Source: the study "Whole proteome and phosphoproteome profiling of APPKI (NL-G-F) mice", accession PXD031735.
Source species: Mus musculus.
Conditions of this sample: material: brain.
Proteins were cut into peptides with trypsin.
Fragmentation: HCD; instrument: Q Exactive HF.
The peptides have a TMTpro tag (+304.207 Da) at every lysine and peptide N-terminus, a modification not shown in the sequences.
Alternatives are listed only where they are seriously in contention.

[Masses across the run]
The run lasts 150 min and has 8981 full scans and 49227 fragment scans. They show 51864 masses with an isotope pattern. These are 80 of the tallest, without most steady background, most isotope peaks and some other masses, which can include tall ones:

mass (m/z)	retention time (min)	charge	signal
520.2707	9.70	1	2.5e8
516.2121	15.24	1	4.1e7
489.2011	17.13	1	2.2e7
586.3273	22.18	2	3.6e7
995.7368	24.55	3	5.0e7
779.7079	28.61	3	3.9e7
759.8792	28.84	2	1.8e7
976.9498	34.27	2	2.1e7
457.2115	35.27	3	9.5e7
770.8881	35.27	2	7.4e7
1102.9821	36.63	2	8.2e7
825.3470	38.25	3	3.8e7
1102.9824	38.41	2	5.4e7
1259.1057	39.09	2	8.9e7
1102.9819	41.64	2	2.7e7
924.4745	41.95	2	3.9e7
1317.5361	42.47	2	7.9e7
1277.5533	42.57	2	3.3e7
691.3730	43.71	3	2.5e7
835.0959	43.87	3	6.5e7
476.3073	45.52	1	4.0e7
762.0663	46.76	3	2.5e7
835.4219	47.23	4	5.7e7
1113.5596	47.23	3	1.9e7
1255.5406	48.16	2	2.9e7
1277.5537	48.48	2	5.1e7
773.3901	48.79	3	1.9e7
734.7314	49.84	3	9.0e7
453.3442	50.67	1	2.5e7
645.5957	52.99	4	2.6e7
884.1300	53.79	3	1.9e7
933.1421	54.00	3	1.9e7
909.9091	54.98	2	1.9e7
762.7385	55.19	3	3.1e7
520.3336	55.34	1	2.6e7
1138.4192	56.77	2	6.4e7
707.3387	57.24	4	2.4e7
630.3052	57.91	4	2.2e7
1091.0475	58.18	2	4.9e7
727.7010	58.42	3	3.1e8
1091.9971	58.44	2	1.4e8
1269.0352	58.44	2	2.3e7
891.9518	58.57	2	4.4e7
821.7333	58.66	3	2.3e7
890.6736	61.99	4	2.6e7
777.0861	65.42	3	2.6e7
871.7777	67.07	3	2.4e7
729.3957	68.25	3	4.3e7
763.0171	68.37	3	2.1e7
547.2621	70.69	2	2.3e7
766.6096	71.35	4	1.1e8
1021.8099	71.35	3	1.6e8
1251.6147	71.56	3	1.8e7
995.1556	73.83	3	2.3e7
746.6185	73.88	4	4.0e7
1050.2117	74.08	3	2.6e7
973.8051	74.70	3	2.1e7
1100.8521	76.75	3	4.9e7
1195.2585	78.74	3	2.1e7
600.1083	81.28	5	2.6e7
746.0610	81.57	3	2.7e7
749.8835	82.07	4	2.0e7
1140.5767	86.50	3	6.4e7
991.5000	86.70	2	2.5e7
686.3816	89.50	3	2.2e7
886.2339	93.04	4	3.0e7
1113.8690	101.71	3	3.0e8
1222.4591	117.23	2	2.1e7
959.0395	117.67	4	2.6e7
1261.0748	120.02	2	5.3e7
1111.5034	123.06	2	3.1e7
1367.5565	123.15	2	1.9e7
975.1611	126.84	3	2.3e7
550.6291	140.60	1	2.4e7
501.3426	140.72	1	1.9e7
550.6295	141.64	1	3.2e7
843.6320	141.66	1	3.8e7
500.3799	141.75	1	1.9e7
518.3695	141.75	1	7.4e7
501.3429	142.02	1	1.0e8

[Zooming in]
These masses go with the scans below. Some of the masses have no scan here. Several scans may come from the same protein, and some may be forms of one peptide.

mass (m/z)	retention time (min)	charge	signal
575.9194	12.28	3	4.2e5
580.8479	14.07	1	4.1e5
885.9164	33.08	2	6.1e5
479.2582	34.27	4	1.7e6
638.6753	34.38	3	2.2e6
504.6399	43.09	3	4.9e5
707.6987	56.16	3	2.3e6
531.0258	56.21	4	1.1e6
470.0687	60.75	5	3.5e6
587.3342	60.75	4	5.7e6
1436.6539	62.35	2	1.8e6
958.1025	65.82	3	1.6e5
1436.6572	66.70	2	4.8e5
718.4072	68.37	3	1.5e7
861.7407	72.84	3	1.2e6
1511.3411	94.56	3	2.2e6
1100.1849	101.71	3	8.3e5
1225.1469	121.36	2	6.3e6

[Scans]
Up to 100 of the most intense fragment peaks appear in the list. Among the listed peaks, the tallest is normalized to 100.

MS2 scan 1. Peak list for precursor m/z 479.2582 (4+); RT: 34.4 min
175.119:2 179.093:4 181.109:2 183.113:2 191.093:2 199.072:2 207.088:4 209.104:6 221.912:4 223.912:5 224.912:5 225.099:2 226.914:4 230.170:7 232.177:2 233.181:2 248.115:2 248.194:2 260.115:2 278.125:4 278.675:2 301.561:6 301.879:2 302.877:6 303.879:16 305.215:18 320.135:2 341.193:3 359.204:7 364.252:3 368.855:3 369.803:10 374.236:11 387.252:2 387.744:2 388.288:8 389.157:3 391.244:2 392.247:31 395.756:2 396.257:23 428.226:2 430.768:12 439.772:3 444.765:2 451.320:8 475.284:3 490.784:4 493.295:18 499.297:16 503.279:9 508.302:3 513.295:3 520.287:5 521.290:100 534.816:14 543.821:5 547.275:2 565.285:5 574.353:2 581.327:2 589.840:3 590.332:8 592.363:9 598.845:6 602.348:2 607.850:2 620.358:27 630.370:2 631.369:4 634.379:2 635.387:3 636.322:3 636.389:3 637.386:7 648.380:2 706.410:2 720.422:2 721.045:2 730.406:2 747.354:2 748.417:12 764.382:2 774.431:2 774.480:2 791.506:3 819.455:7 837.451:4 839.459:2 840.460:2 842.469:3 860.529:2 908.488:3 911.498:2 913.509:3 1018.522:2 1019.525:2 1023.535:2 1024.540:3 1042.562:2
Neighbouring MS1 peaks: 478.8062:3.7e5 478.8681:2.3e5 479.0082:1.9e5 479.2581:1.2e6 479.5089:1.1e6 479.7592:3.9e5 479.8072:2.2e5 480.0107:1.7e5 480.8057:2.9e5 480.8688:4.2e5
Likeliest peptide: SEVQAHS(ph)PSRK
Probability: 0.99
Protein: Microtubule-associated protein 2 (Map2, P20357)
What each peak is: {"181.109": "internal-AH-CO", "209.104": "internal-AH", "305.215": "intact tag", "341.193": "internal-PSR", "364.252": "a1", "387.252": "y4-H2O(2+)", "387.744": "y4-NH3(2+)", "392.247": "b1", "396.257": "y4(2+)", "430.768": "y5-H3PO4(2+)", "451.320": "y1", "493.295": "a2", "499.297": "y6-H3PO4(2+)", "503.279": "b2-H2O", "521.290": "b2", "534.816": "y7-H3PO4(2+)", "592.363": "a3", "598.845": "y8-H3PO4(2+)", "602.348": "b3-H2O", "620.358": "b3", "648.380": "y9-H3PO4(2+)", "720.422": "a4", "730.406": "b4-H2O", "748.417": "b4", "774.480": "y4-NH3", "791.506": "y4", "819.455": "b5", "860.529": "y5-H3PO4"}

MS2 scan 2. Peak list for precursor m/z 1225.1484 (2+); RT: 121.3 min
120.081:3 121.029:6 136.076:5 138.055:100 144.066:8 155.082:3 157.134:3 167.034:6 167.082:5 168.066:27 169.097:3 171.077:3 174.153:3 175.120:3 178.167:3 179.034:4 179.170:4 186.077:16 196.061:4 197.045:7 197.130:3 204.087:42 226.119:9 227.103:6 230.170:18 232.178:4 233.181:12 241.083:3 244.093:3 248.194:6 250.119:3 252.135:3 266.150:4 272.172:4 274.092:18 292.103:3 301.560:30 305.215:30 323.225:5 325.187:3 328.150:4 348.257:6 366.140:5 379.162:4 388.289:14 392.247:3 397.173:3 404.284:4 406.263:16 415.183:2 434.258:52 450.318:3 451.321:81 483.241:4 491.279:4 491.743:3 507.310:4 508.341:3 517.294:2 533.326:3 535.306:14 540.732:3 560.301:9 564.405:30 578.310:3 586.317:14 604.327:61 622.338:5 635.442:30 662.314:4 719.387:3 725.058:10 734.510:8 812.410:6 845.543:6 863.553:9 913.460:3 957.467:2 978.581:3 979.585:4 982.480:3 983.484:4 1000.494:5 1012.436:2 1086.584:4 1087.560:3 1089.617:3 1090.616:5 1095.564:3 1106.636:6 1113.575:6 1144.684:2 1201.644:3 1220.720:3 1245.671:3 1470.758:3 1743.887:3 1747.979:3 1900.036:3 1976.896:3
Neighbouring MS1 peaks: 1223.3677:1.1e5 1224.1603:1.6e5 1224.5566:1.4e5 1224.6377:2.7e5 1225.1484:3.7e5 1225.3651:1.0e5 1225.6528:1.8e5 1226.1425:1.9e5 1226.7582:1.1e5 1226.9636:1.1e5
Likeliest peptide: ETSPET(ph)SLIQDEVALK via the M+1 peak
Probability: 0.55
Alternatives: ETSPETS(ph)LIQDEVALK via the M+1 peak, probability 0.40
These differ only in where the modification sits.
Protein: Microtubule-associated protein 2 (Map2, P20357)
What each peak is for the leading candidate: {"305.215": "intact tag", "406.263": "a1", "415.183": "internal-TSPE", "434.258": "b1", "451.321": "y1", "507.310": "a2", "517.294": "b2-H2O", "535.306": "b2", "564.405": "y2", "604.327": "b3-H2O", "622.338": "b3", "635.442": "y3", "719.387": "b4", "734.510": "y4", "845.543": "y5-H2O", "863.553": "y5", "978.581": "y6", "979.585": "y6 iso1", "1089.617": "y7-NH3", "1090.616": "y7-NH3 iso1", "1106.636": "y7"}

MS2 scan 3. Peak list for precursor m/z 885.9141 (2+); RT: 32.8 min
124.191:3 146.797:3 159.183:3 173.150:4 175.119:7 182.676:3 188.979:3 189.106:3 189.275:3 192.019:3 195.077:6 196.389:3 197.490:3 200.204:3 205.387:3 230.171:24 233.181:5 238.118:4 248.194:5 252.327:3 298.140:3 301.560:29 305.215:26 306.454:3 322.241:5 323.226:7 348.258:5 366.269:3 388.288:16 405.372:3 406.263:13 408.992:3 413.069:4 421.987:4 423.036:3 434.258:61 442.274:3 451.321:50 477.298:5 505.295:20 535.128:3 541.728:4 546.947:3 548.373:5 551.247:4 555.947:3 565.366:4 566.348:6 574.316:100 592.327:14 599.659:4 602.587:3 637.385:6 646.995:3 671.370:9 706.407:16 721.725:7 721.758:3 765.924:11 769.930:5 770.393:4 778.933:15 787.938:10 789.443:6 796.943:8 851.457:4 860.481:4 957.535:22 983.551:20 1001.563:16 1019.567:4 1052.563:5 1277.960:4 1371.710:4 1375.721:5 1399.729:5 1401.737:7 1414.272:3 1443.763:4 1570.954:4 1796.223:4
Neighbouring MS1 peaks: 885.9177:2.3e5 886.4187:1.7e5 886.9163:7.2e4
Likeliest peptide: EAS(ph)PPTS(ph)ADK
Probability: 0.50
Alternatives: EASPPT(ph)S(ph)ADK, probability 0.45
These differ only in where the modification sits.
Protein: Microtubule-associated protein 2 (Map2, P20357)
What each peak is for the leading candidate: {"305.215": "intact tag", "406.263": "a1", "434.258": "b1", "451.321": "y1", "477.298": "a2", "505.295": "b2", "566.348": "y2", "574.316": "b3-H3PO4", "637.385": "y3", "671.370": "b4-H3PO4", "706.407": "y4-H3PO4", "1001.563": "y7-H3PO4"}

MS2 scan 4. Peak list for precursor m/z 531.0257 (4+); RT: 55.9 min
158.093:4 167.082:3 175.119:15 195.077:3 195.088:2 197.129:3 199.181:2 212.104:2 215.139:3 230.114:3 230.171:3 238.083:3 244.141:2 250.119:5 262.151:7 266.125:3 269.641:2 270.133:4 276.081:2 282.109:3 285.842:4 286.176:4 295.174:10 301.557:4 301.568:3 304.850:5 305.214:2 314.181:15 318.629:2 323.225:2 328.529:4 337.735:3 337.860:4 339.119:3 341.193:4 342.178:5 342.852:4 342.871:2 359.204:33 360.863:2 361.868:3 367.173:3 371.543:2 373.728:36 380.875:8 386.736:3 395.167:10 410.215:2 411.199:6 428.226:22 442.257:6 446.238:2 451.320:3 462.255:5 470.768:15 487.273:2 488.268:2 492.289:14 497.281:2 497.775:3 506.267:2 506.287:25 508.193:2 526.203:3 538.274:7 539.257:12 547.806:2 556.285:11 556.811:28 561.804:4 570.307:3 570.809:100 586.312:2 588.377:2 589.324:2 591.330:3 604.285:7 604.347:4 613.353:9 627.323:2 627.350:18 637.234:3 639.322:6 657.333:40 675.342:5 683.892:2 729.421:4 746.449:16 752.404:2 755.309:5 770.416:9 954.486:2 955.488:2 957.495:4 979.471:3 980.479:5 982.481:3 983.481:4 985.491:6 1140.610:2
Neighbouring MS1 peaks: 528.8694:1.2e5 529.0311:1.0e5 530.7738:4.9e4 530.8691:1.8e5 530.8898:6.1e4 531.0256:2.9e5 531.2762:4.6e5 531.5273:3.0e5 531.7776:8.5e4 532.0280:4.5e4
Likeliest peptide: ARVDHGAEIITQS(ph)PSR
Probability: 0.99
Protein: Microtubule-associated protein 2 (Map2, P20357)
What each peak is: {"158.093": "y1-NH3", "175.119": "y1", "195.088": "internal-HG", "197.129": "internal-IT-H2O", "212.104": "internal-TQ-H2O", "215.139": "internal-IT", "230.114": "internal-TQ", "244.141": "y2-H2O", "262.151": "y2", "266.125": "internal-HGA", "295.174": "b5(3+)", "305.214": "intact tag", "314.181": "b6(3+)", "318.629": "y5-H2O(2+)", "337.860": "b7(3+)", "341.193": "y3-H2O", "342.178": "y3-NH3", "359.204": "y3", "373.728": "b4(2+)", "380.875": "b8(3+)", "395.167": "internal-HGAE", "428.226": "y4-H3PO4", "442.257": "b5(2+)", "462.255": "b6-NH3(2+)", "470.768": "b6(2+)", "497.281": "b7-H2O(2+)", "497.775": "b7-NH3(2+)", "506.287": "b7(2+)", "508.193": "y4-H2O", "526.203": "y4", "556.285": "y5-H3PO4", "561.804": "b8-H2O(2+)", "570.809": "b8(2+)", "627.350": "b9(2+)", "637.234": "y5-NH3", "657.333": "y6-H3PO4", "683.892": "b10(2+)", "729.421": "b4-NH3", "746.449": "b4", "755.309": "y6", "770.416": "y7-H3PO4", "1140.610": "b8"}

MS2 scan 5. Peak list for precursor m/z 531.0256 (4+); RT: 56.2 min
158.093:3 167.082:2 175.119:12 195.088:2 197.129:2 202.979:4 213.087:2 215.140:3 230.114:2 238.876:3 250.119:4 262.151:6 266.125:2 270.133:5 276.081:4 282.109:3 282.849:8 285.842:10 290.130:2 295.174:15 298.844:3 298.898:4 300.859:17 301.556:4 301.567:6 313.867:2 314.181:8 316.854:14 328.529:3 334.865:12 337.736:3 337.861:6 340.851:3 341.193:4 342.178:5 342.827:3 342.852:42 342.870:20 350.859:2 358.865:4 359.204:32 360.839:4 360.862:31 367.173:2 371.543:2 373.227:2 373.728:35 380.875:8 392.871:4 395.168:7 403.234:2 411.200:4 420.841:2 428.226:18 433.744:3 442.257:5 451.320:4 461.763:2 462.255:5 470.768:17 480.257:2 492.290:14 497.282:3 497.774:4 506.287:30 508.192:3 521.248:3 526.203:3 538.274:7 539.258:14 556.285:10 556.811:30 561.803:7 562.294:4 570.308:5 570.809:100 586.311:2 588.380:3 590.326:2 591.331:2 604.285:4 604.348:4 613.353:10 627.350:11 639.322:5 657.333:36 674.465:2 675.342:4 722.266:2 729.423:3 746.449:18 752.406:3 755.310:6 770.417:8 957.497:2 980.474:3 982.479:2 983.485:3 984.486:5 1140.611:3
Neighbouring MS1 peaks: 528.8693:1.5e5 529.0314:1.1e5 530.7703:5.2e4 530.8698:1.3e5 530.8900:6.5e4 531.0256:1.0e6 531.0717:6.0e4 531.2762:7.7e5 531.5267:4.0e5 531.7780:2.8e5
Same precursor as scan 4 and at about the same time. Recurring here: that scan's b8(2+), b8(3+), b9(2+), y1, y2, y3, y4 and y6.
Likeliest peptide: ARVDHGAEIITQS(ph)PSR
Probability: 0.99
Protein: Microtubule-associated protein 2 (Map2, P20357)
What each peak is: {"158.093": "y1-NH3", "175.119": "y1", "195.088": "internal-HG", "197.129": "internal-IT-H2O", "215.140": "internal-IT", "230.114": "internal-TQ", "262.151": "y2", "266.125": "internal-HGA", "295.174": "b5(3+)", "314.181": "b6(3+)", "337.861": "b7(3+)", "341.193": "y3-H2O", "342.178": "y3-NH3", "359.204": "y3", "373.728": "b4(2+)", "380.875": "b8(3+)", "395.168": "internal-HGAE", "428.226": "y4-H3PO4", "433.744": "b5-NH3(2+)", "442.257": "b5(2+)", "461.763": "b6-H2O(2+)", "462.255": "b6-NH3(2+)", "470.768": "b6(2+)", "497.282": "b7-H2O(2+)", "497.774": "b7-NH3(2+)", "506.287": "b7(2+)", "508.192": "y4-H2O", "526.203": "y4", "556.285": "y5-H3PO4", "561.803": "b8-H2O(2+)", "562.294": "b8-NH3(2+)", "570.809": "b8(2+)", "627.350": "b9(2+)", "657.333": "y6-H3PO4", "729.423": "b4-NH3", "746.449": "b4", "755.310": "y6", "770.417": "y7-H3PO4", "1140.611": "b8"}

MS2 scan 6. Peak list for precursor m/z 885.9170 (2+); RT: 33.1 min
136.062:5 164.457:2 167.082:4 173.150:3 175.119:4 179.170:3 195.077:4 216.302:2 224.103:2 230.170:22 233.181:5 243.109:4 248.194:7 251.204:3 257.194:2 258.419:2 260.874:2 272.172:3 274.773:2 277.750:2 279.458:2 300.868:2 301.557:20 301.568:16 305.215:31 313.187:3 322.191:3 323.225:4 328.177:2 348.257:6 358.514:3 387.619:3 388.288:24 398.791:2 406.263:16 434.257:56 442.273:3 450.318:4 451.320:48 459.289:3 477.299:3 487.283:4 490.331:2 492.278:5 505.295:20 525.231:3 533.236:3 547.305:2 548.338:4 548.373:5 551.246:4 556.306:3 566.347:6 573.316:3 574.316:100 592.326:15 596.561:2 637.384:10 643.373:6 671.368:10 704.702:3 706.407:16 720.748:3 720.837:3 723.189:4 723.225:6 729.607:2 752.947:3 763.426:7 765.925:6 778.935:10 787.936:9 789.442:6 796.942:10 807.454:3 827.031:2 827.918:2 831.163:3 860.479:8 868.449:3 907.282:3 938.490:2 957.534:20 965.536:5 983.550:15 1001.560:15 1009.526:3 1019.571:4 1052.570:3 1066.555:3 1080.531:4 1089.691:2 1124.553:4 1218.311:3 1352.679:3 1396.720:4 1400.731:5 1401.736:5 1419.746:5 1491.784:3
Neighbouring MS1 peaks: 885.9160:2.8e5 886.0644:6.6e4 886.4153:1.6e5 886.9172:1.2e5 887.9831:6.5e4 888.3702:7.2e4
Likeliest peptide: EAS(ph)PPTS(ph)ADK
Probability: 0.95
Alternatives: EAS(ph)PPT(ph)SADK, probability 0.05
These differ only in where the modification sits.
Protein: Microtubule-associated protein 2 (Map2, P20357)
What each peak is for the leading candidate: {"305.215": "intact tag", "406.263": "a1", "434.257": "b1", "451.320": "y1", "477.299": "a2", "487.283": "b2-H2O", "505.295": "b2", "548.338": "y2-H2O", "566.347": "y2", "574.316": "b3-H3PO4", "637.384": "y3", "671.368": "b4-H3PO4", "706.407": "y4-H3PO4", "807.454": "y5-H3PO4", "1001.560": "y7-H3PO4"}

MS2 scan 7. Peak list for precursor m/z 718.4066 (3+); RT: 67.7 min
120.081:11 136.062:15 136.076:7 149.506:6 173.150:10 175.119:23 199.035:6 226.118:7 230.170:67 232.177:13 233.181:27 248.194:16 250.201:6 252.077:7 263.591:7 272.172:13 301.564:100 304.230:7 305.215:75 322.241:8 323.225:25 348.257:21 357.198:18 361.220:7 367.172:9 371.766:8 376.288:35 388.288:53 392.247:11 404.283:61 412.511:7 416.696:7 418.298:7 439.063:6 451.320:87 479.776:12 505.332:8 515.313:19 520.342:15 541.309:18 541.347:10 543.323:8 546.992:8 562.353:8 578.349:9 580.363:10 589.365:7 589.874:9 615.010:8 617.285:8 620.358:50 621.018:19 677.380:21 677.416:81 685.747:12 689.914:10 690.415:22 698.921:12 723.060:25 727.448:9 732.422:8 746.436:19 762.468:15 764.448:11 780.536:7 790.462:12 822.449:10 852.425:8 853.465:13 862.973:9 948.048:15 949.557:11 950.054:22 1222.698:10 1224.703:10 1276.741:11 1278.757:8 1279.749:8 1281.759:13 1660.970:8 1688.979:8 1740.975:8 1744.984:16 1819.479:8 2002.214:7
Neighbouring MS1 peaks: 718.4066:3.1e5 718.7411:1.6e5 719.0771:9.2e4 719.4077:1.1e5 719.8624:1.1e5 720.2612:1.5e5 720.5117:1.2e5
Likeliest peptide: VTDGISKS(ph)PEK
Probability: 0.95
Alternatives: VTDGIS(ph)KSPEK, probability 0.05
These differ only in where the modification sits.
Protein: Microtubule-associated protein 2 (Map2, P20357)
What each peak is for the leading candidate: {"305.215": "intact tag", "376.288": "a1", "404.283": "b1", "451.320": "y1", "505.332": "b2", "562.353": "y2-H2O", "580.363": "y2", "589.874": "y5-H3PO4(2+)", "620.358": "b3", "677.380": "b4", "677.416": "y3", "685.747": "prec-H3PO4(3+)", "689.914": "b8-H3PO4(2+)", "746.436": "y4-H3PO4", "762.468": "a5", "790.462": "b5"}

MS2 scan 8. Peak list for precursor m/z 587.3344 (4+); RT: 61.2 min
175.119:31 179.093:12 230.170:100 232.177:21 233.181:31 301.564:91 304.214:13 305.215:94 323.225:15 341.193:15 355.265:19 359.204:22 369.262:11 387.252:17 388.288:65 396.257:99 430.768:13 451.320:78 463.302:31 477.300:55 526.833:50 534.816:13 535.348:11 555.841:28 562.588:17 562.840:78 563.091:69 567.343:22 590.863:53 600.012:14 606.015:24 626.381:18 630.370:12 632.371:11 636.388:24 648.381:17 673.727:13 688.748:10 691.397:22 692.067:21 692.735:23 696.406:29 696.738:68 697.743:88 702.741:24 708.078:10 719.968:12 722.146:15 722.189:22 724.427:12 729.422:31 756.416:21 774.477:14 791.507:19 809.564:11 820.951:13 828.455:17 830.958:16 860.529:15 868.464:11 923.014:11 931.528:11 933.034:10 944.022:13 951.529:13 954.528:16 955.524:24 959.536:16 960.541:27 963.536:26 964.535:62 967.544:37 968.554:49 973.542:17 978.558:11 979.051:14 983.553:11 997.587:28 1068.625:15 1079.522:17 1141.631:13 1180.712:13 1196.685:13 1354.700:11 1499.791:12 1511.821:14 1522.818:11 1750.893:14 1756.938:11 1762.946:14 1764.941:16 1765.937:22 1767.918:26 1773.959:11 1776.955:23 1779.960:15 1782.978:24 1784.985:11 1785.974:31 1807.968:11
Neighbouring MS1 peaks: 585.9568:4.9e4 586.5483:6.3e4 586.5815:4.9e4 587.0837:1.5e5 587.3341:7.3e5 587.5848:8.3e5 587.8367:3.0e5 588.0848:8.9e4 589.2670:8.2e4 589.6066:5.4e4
Compared with scan 1, this peptide measures about 432.30 Da heavier. The peaks in common include scan 1's y1, y4 and y4(2+). Moved by the same mass: scan 1's b4 to 1180.712 (b5 here).
Likeliest peptide: KSEVQAHS(ph)PSRK
Probability: 0.99
Protein: Microtubule-associated protein 2 (Map2, P20357)
What each peak is: {"304.214": "y2(2+)", "305.215": "intact tag", "341.193": "internal-PSR", "369.262": "b1(2+)", "387.252": "y4-H2O(2+)", "396.257": "y4(2+)", "430.768": "y5-H3PO4(2+)", "451.320": "y1", "477.300": "b3(2+)", "526.833": "b4(2+)", "534.816": "y7-H3PO4(2+)", "562.840": "prec-H3PO4(4+)", "563.091": "prec-H3PO4(4+) iso1", "590.863": "b5(2+)", "626.381": "b6(2+)", "648.381": "y9-H3PO4(2+)", "729.422": "b8-H3PO4(2+)", "756.416": "y11-H3PO4(2+)", "774.477": "y4-NH3", "791.507": "y4", "860.529": "y5-H3PO4", "997.587": "y6-H3PO4", "1068.625": "y7-H3PO4", "1180.712": "b5", "1196.685": "y8-H3PO4", "1511.821": "y11-H3PO4"}

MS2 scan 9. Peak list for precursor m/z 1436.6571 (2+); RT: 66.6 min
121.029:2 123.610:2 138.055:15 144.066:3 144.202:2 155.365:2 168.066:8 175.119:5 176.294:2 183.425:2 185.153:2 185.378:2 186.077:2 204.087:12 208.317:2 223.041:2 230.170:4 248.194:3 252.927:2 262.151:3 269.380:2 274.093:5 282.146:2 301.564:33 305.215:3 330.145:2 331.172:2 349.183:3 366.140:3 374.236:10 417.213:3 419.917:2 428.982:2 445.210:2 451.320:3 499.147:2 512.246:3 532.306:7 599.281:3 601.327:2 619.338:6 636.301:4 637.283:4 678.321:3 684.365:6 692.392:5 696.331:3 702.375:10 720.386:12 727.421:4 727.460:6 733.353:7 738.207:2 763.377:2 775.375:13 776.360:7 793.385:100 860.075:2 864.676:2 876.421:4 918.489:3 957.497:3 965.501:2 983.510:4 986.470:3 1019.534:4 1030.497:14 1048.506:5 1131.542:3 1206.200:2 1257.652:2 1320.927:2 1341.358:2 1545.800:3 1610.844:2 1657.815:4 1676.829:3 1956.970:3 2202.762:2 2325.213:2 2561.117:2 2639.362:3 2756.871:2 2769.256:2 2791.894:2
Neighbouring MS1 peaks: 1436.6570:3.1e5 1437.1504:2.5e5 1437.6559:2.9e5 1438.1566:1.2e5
Likeliest peptide: S(ph)GTSTPTTPGSTAITPGT(ph)PPSYSSR
Probability: 0.45
Alternatives: S(ph)GTSTPTTPGSTAIT(ph)PGTPPSYSSR, probability 0.25; SGT(ph)STPTTPGSTAITPGT(ph)PPSYSSR, probability 0.10; SGT(ph)STPTTPGSTAIT(ph)PGTPPSYSSR, probability 0.05
These differ only in where the modification sits.
Protein: Microtubule-associated protein 2 (Map2, P20357)
What each peak is for the leading candidate: {"175.119": "y1", "262.151": "y2", "282.146": "internal-PPS", "305.215": "intact tag", "331.172": "y3-H2O", "349.183": "y3", "445.210": "internal-PPSY", "512.246": "y4", "532.306": "b3-H3PO4", "599.281": "y5", "619.338": "b4-H3PO4", "678.321": "y6-H2O", "696.331": "y6", "720.386": "b5-H3PO4", "775.375": "y7-H2O", "776.360": "y7-NH3", "793.385": "y7", "876.421": "y8-H3PO4", "918.489": "b7-H3PO4", "1019.534": "b8-H3PO4", "1030.497": "y10-H3PO4", "1131.542": "y11-H3PO4", "1545.800": "b14-H3PO4", "1657.815": "y17-H3PO4", "1956.970": "y20-H3PO4"}

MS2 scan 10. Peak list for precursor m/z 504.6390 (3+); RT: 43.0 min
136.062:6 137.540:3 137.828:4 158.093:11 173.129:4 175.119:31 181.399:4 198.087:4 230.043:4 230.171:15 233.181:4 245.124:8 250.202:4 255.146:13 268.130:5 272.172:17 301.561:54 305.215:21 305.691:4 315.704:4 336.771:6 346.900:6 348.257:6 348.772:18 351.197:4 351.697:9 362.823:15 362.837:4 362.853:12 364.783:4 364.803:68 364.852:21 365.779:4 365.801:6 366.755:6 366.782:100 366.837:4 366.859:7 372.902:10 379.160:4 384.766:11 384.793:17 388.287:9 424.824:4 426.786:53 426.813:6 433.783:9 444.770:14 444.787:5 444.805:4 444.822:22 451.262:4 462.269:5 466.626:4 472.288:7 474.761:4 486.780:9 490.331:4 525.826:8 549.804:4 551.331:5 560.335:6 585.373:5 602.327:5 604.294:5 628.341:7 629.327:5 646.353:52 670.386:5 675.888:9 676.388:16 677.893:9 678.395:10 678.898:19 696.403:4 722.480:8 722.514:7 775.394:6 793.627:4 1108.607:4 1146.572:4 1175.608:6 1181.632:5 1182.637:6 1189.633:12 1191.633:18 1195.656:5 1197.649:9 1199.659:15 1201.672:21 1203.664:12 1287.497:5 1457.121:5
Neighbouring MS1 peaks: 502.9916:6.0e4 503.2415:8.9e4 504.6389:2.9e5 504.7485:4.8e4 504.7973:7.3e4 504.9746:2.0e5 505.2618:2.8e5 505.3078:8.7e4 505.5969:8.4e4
Likeliest peptide: KEPSTVSR
Probability: 0.60
Protein: Microtubule-associated protein 2 (Map2, P20357), if the peptide is right
What each peak is: {"158.093": "y1-NH3", "175.119": "y1", "245.124": "y2-NH3", "305.215": "intact tag", "433.783": "b2(2+)", "462.269": "y4", "525.826": "b4(2+)", "628.341": "y6-H2O", "629.327": "y6-NH3", "646.353": "y6", "775.394": "y7"}

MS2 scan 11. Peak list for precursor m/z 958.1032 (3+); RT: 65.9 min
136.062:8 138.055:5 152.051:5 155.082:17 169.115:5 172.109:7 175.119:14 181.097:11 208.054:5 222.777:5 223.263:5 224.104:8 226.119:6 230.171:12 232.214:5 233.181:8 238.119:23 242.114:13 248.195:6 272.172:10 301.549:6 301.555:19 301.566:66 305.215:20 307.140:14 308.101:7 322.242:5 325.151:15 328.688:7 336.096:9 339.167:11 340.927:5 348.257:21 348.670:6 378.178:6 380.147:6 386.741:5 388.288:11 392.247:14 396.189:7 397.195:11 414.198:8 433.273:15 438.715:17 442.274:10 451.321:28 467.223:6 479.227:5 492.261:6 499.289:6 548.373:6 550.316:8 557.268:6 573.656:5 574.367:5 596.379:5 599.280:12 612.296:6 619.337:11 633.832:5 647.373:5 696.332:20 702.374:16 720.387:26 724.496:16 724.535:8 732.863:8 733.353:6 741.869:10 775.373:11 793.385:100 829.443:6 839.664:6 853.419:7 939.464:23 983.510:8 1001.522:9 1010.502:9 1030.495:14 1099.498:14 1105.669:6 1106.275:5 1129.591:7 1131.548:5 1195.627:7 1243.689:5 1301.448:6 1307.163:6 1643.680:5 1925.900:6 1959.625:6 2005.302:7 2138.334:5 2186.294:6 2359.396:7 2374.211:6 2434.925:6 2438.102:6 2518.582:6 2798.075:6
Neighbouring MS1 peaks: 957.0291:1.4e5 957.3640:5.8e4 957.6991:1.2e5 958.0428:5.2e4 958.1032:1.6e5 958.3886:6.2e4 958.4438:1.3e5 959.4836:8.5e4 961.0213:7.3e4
Likeliest peptide: SGTST(ph)PTTPGSTAITPGT(ph)PPSYSSR
Probability: 0.45
Alternatives: SGTS(ph)TPTTPGSTAITPGT(ph)PPSYSSR, probability 0.25; SGTSTPTT(ph)PGSTAITPGT(ph)PPSYSSR, probability 0.05
These differ only in where the modification sits.
Protein: Microtubule-associated protein 2 (Map2, P20357), if the peptide is right
What each peak is for the leading candidate: {"175.119": "y1", "224.104": "internal-PGS-H2O", "242.114": "internal-PGS", "305.215": "intact tag", "336.096": "internal-PGT(ph)", "348.670": "y6(2+)", "392.247": "b1", "397.195": "y7(2+)", "414.198": "internal-PGSTA", "438.715": "y8-H3PO4(2+)", "467.223": "y9-H3PO4(2+)", "550.316": "b3", "599.280": "y5", "619.337": "b4-H2O", "696.332": "y6", "720.387": "b5-H3PO4", "775.373": "y7-H2O", "793.385": "y7", "1030.495": "y10-H3PO4", "1099.498": "b8-H2O", "1131.548": "y11-H3PO4"}

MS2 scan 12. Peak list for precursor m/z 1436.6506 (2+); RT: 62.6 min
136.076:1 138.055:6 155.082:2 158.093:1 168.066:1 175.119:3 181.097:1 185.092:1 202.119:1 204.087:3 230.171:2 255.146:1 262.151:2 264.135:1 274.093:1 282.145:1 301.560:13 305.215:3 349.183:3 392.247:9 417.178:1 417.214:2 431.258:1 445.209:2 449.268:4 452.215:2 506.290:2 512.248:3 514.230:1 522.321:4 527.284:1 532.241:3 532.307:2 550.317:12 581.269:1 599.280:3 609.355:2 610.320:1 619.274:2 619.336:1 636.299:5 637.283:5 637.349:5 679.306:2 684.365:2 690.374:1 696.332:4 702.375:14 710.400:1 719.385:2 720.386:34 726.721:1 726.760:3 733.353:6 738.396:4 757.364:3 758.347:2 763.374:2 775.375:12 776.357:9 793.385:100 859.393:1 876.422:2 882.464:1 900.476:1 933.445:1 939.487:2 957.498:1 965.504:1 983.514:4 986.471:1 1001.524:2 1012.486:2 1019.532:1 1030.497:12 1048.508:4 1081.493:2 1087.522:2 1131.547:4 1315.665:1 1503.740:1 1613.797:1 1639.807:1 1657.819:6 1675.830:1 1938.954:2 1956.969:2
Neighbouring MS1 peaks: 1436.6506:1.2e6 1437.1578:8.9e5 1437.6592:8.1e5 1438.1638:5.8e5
Likeliest peptide: SGTSTPTT(ph)PGSTAITPGT(ph)PPSYSSR
Probability: 0.55
Alternatives: SGTSTPT(ph)TPGSTAITPGT(ph)PPSYSSR, probability 0.15; SGTST(ph)PTTPGSTAITPGT(ph)PPSYSSR, probability 0.15; SGTSTPTT(ph)PGSTAIT(ph)PGTPPSYSSR, probability 0.05
These differ only in where the modification sits.
Protein: Microtubule-associated protein 2 (Map2, P20357)
What each peak is for the leading candidate: {"136.076": "imm(Y)", "155.082": "internal-PG", "158.093": "y1-NH3", "175.119": "y1", "185.092": "internal-PS", "262.151": "y2", "264.135": "internal-PPS-H2O", "282.145": "internal-PPS", "305.215": "intact tag", "349.183": "y3", "392.247": "b1", "431.258": "b2-H2O", "445.209": "internal-PPSY", "449.268": "b2", "512.248": "y4", "522.321": "a3", "527.284": "internal-PGSTAI", "532.241": "internal-PPSYS", "532.307": "b3-H2O", "550.317": "b3", "581.269": "y5-H2O", "599.280": "y5", "609.355": "a4", "619.274": "internal-PPSYSS", "619.336": "b4-H2O", "637.349": "b4", "679.306": "y6-NH3", "696.332": "y6", "710.400": "a5", "720.386": "b5-H2O", "738.396": "b5", "775.375": "y7-H2O", "776.357": "y7-NH3", "793.385": "y7", "876.422": "y8-H3PO4", "933.445": "y9-H3PO4", "1019.532": "b8-H3PO4", "1030.497": "y10-H3PO4", "1131.547": "y11-H3PO4", "1315.665": "y13-H3PO4", "1503.740": "y15-H3PO4", "1657.819": "y17-H3PO4"}

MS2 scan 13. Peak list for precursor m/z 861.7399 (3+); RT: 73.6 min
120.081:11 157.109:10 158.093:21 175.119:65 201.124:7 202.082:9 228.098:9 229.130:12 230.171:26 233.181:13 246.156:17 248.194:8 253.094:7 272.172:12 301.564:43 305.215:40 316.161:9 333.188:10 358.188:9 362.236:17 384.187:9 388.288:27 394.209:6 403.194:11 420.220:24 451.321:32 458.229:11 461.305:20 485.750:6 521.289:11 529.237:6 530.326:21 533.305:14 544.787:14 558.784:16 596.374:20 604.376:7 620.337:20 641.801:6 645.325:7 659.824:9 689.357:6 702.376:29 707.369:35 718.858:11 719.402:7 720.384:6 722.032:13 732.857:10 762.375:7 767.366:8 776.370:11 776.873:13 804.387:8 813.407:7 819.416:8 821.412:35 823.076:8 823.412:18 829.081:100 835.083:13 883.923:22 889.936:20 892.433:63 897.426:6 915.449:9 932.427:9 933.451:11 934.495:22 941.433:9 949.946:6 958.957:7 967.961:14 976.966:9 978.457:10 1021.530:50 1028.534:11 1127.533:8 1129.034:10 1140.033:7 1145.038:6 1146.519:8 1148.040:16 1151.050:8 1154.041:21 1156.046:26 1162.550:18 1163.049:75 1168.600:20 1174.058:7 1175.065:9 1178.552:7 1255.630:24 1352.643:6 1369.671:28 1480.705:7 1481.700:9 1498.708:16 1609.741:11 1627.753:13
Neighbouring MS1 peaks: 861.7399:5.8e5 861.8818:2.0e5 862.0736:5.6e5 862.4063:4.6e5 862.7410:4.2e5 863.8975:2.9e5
Likeliest peptide: GVS(ph)GDREENSFSLNSSISSAR
Probability: 0.99
Protein: Microtubule-associated protein 2 (Map2, P20357)
What each peak is: {"120.081": "imm(F)", "157.109": "y1-H2O", "158.093": "y1-NH3", "175.119": "y1", "201.124": "internal-SL", "202.082": "internal-NS", "229.130": "y2-NH3", "246.156": "y2", "305.215": "intact tag", "316.161": "y3-NH3", "333.188": "y3", "362.236": "b1", "403.194": "y4-NH3", "420.220": "y4", "461.305": "b2", "529.237": "internal-REEN", "530.326": "b3-H3PO4", "533.305": "y5", "558.784": "b8-H3PO4(2+)", "620.337": "y6", "689.357": "y7-H2O", "702.376": "b5-H3PO4", "707.369": "y7", "732.857": "b11-H3PO4(2+)", "776.370": "b12-H3PO4(2+)", "776.873": "b12-H3PO4(2+) iso1", "804.387": "y8-NH3", "821.412": "y8", "829.081": "prec-H3PO4(3+)", "883.923": "y16-NH3(2+)", "889.936": "b14-H3PO4(2+)", "892.433": "y16(2+)", "933.451": "b15-H3PO4(2+)", "934.495": "y9", "941.433": "y17-NH3(2+)", "949.946": "y17(2+)", "976.966": "b16-H3PO4(2+)", "978.457": "y18(2+)", "1021.530": "y10", "1168.600": "y11", "1255.630": "y12", "1352.643": "y13-NH3", "1369.671": "y13", "1480.705": "y14-H2O", "1481.700": "y14-NH3", "1498.708": "y14", "1609.741": "y15-H2O", "1627.753": "y15"}

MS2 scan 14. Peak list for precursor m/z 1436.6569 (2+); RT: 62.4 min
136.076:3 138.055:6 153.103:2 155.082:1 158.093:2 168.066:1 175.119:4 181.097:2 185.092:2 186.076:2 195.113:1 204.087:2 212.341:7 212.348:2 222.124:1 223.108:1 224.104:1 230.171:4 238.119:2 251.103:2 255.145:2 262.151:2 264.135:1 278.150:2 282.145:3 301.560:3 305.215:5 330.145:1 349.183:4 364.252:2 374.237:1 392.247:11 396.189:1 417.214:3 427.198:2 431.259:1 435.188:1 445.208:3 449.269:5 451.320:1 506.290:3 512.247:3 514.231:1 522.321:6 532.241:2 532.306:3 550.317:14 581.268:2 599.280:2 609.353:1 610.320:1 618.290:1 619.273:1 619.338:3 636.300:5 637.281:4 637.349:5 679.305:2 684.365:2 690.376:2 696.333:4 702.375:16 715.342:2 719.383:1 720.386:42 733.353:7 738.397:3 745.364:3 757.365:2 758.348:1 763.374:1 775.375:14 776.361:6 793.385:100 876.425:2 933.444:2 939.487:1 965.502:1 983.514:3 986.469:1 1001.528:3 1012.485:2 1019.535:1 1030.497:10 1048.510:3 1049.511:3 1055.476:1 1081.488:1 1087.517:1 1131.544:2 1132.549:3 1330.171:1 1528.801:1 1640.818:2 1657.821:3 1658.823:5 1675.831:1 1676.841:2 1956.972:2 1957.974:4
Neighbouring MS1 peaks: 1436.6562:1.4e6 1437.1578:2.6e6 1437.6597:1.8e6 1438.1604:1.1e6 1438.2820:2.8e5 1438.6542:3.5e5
Likeliest peptide: SGTSTPTT(ph)PGSTAITPGT(ph)PPSYSSR
Probability: 0.35
Alternatives: SGTST(ph)PTTPGSTAITPGT(ph)PPSYSSR, probability 0.30; SGTSTPT(ph)TPGSTAITPGT(ph)PPSYSSR, probability 0.15; SGTSTPTT(ph)PGSTAIT(ph)PGTPPSYSSR, probability 0.05
These differ only in where the modification sits.
Protein: Microtubule-associated protein 2 (Map2, P20357)
What each peak is for the leading candidate: {"136.076": "imm(Y)", "155.082": "internal-PG", "158.093": "y1-NH3", "175.119": "y1", "185.092": "internal-PS", "195.113": "internal-PP", "223.108": "internal-SY-CO", "251.103": "internal-SY", "262.151": "y2", "264.135": "internal-PPS-H2O", "282.145": "internal-PPS", "305.215": "intact tag", "349.183": "y3", "364.252": "a1", "392.247": "b1", "431.259": "b2-H2O", "435.188": "internal-PSYS", "445.208": "internal-PPSY", "449.269": "b2", "512.247": "y4", "522.321": "a3", "532.241": "internal-PPSYS", "532.306": "b3-H2O", "550.317": "b3", "581.268": "y5-H2O", "599.280": "y5", "609.353": "a4", "619.273": "internal-PPSYSS", "619.338": "b4-H2O", "637.349": "b4", "679.305": "y6-NH3", "696.333": "y6", "720.386": "b5-H2O", "738.397": "b5", "775.375": "y7-H2O", "776.361": "y7-NH3", "793.385": "y7", "876.425": "y8-H3PO4", "933.444": "y9-H3PO4", "1019.535": "b8-H3PO4", "1030.497": "y10-H3PO4", "1131.544": "y11-H3PO4", "1132.549": "y11-H3PO4 iso1", "1657.821": "y17-H3PO4", "1658.823": "y17-H3PO4 iso1"}

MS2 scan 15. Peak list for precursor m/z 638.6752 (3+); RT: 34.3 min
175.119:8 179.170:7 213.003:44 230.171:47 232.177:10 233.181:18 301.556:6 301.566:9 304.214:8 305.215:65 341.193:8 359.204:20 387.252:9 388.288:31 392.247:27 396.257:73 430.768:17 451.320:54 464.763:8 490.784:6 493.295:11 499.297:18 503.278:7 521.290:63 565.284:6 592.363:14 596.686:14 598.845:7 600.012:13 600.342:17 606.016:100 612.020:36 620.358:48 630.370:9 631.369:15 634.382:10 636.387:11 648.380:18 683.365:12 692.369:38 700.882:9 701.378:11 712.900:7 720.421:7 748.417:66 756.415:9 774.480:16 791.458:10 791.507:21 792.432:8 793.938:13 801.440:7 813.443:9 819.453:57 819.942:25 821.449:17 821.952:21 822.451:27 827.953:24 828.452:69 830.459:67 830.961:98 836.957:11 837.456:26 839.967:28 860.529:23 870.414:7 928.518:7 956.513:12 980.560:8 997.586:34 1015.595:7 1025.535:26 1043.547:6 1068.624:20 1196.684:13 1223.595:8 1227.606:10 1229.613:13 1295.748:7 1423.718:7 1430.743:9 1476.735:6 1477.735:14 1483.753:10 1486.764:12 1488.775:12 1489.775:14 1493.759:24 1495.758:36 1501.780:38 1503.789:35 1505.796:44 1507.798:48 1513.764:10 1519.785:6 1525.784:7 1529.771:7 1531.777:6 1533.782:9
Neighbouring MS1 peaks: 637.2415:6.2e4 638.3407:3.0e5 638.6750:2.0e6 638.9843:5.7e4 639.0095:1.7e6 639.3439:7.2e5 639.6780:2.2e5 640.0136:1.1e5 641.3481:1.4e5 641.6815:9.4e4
Same neutral mass as scan 1, in a different charge state and at about the same time. The peaks in common include that scan's b1, b2, b3, b4, b5, y1, y4 and y4(2+).
Likeliest peptide: SEVQAHS(ph)PSRK
Probability: 0.99
Protein: Microtubule-associated protein 2 (Map2, P20357)
What each peak is: {"304.214": "y2(2+)", "305.215": "intact tag", "341.193": "internal-PSR", "387.252": "y4-H2O(2+)", "392.247": "b1", "396.257": "y4(2+)", "430.768": "y5-H3PO4(2+)", "451.320": "y1", "493.295": "a2", "499.297": "y6-H3PO4(2+)", "503.278": "b2-H2O", "521.290": "b2", "592.363": "a3", "598.845": "y8-H3PO4(2+)", "606.016": "prec-H3PO4(3+)", "620.358": "b3", "648.380": "y9-H3PO4(2+)", "683.365": "b10-H3PO4(2+)", "712.900": "y10-H3PO4(2+)", "720.421": "a4", "748.417": "b4", "774.480": "y4-NH3", "791.458": "a5", "791.507": "y4", "801.440": "b5-H2O", "819.453": "b5", "860.529": "y5-H3PO4", "928.518": "a6", "956.513": "b6", "997.586": "y6-H3PO4", "1025.535": "b7-H3PO4", "1068.624": "y7-H3PO4", "1196.684": "y8-H3PO4", "1295.748": "y9-H3PO4"}

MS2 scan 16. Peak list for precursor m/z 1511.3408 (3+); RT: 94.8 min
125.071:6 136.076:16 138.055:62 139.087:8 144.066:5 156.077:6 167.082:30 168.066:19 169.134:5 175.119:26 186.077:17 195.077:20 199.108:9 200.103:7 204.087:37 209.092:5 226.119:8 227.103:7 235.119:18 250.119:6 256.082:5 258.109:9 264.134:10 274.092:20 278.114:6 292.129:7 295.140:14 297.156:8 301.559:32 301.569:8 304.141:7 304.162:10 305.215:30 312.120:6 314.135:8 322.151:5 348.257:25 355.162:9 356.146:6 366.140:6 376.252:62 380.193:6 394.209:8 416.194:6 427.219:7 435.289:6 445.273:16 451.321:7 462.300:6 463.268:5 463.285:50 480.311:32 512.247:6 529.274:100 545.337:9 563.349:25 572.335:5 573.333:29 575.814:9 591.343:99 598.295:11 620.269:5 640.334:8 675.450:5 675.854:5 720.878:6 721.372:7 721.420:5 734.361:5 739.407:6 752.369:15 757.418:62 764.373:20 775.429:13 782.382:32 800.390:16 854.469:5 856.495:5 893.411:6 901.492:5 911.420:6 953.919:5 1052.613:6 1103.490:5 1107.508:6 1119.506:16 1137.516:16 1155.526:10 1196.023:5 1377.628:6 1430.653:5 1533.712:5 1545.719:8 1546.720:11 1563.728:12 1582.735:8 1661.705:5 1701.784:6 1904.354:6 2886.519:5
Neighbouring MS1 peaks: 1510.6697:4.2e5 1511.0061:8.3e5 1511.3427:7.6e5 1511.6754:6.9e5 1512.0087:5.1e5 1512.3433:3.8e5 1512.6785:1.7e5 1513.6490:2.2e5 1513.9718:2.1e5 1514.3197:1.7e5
Likeliest peptide: ASQPS(ph)PPAQEAGYSTLAQSYTPDHPSELPEEPSS(ph)PQER via the M+2 peak
Probability: 0.85
Protein: Microtubule-associated protein 2 (Map2, P20357)
What each peak is: {"136.076": "imm(Y)", "175.119": "y1", "199.108": "internal-TP", "200.103": "internal-AQ", "209.092": "internal-PE-H2O", "226.119": "internal-QP", "227.103": "internal-PE", "235.119": "internal-HP", "258.109": "internal-QE", "292.129": "internal-AGY", "297.156": "internal-PAQ", "304.141": "internal-HPS-H2O", "304.162": "y2", "305.215": "intact tag", "314.135": "internal-TPD", "322.151": "internal-HPS", "348.257": "a1", "355.162": "internal-PQE", "356.146": "internal-PEE", "376.252": "b1", "394.209": "internal-PPAQ", "427.219": "internal-PSEL", "435.289": "a2", "445.273": "b2-H2O", "463.285": "b2", "512.247": "y4-NH3", "529.274": "y4", "563.349": "a3", "573.333": "b3-H2O", "591.343": "b3", "598.295": "y5-H3PO4", "757.418": "b5-H3PO4", "782.382": "y7-H3PO4", "854.469": "b6-H3PO4", "911.420": "y8-H3PO4", "1137.516": "y10-H3PO4", "1377.628": "b10", "1563.728": "y14-H3PO4", "1661.705": "y14"}

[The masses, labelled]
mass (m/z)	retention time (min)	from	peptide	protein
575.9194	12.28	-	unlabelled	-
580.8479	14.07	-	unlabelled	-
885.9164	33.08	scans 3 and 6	EAS(ph)PPTS(ph)ADK (site uncertain)	Map2
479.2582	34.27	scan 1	SEVQAHS(ph)PSRK	Map2
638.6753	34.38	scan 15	SEVQAHS(ph)PSRK	Map2
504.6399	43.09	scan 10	KEPSTVSR (uncertain)	Map2, if the peptide is right
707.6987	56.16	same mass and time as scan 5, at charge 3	ARVDHGAEIITQS(ph)PSR	Map2
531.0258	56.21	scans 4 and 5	ARVDHGAEIITQS(ph)PSR	Map2
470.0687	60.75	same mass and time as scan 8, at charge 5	KSEVQAHS(ph)PSRK	Map2
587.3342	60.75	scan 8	KSEVQAHS(ph)PSRK	Map2
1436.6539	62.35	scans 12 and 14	SGTSTPTT(ph)PGSTAITPGT(ph)PPSYSSR (site uncertain)	Map2
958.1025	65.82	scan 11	SGTST(ph)PTTPGSTAITPGT(ph)PPSYSSR (only a guess)	Map2, if the peptide is right
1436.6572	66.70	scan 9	S(ph)GTSTPTTPGSTAITPGT(ph)PPSYSSR (site uncertain)	Map2
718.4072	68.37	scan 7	VTDGISKS(ph)PEK (site uncertain)	Map2
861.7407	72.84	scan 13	GVS(ph)GDREENSFSLNSSISSAR	Map2
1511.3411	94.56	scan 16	ASQPS(ph)PPAQEAGYSTLAQSYTPDHPSELPEEPSS(ph)PQER via the M+2 peak	Map2
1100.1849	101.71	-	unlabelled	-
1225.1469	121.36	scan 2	ETSPET(ph)SLIQDEVALK via the M+1 peak (site uncertain)	Map2

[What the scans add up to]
- Scans 1, 2, 3, 4, 5, 6, 7, 8, 9, 12, 13, 14, 15 and 16: 9 peptides of Microtubule-associated protein 2 (Map2, P20357). These scans cover residues 622-659, 936-945, 1159-1174, 1478-1489, 1532-1542, 1558-1578, 1592-1616 and 1771-1786 of its 1828 residues. Scans 10 and 11 may belong here too.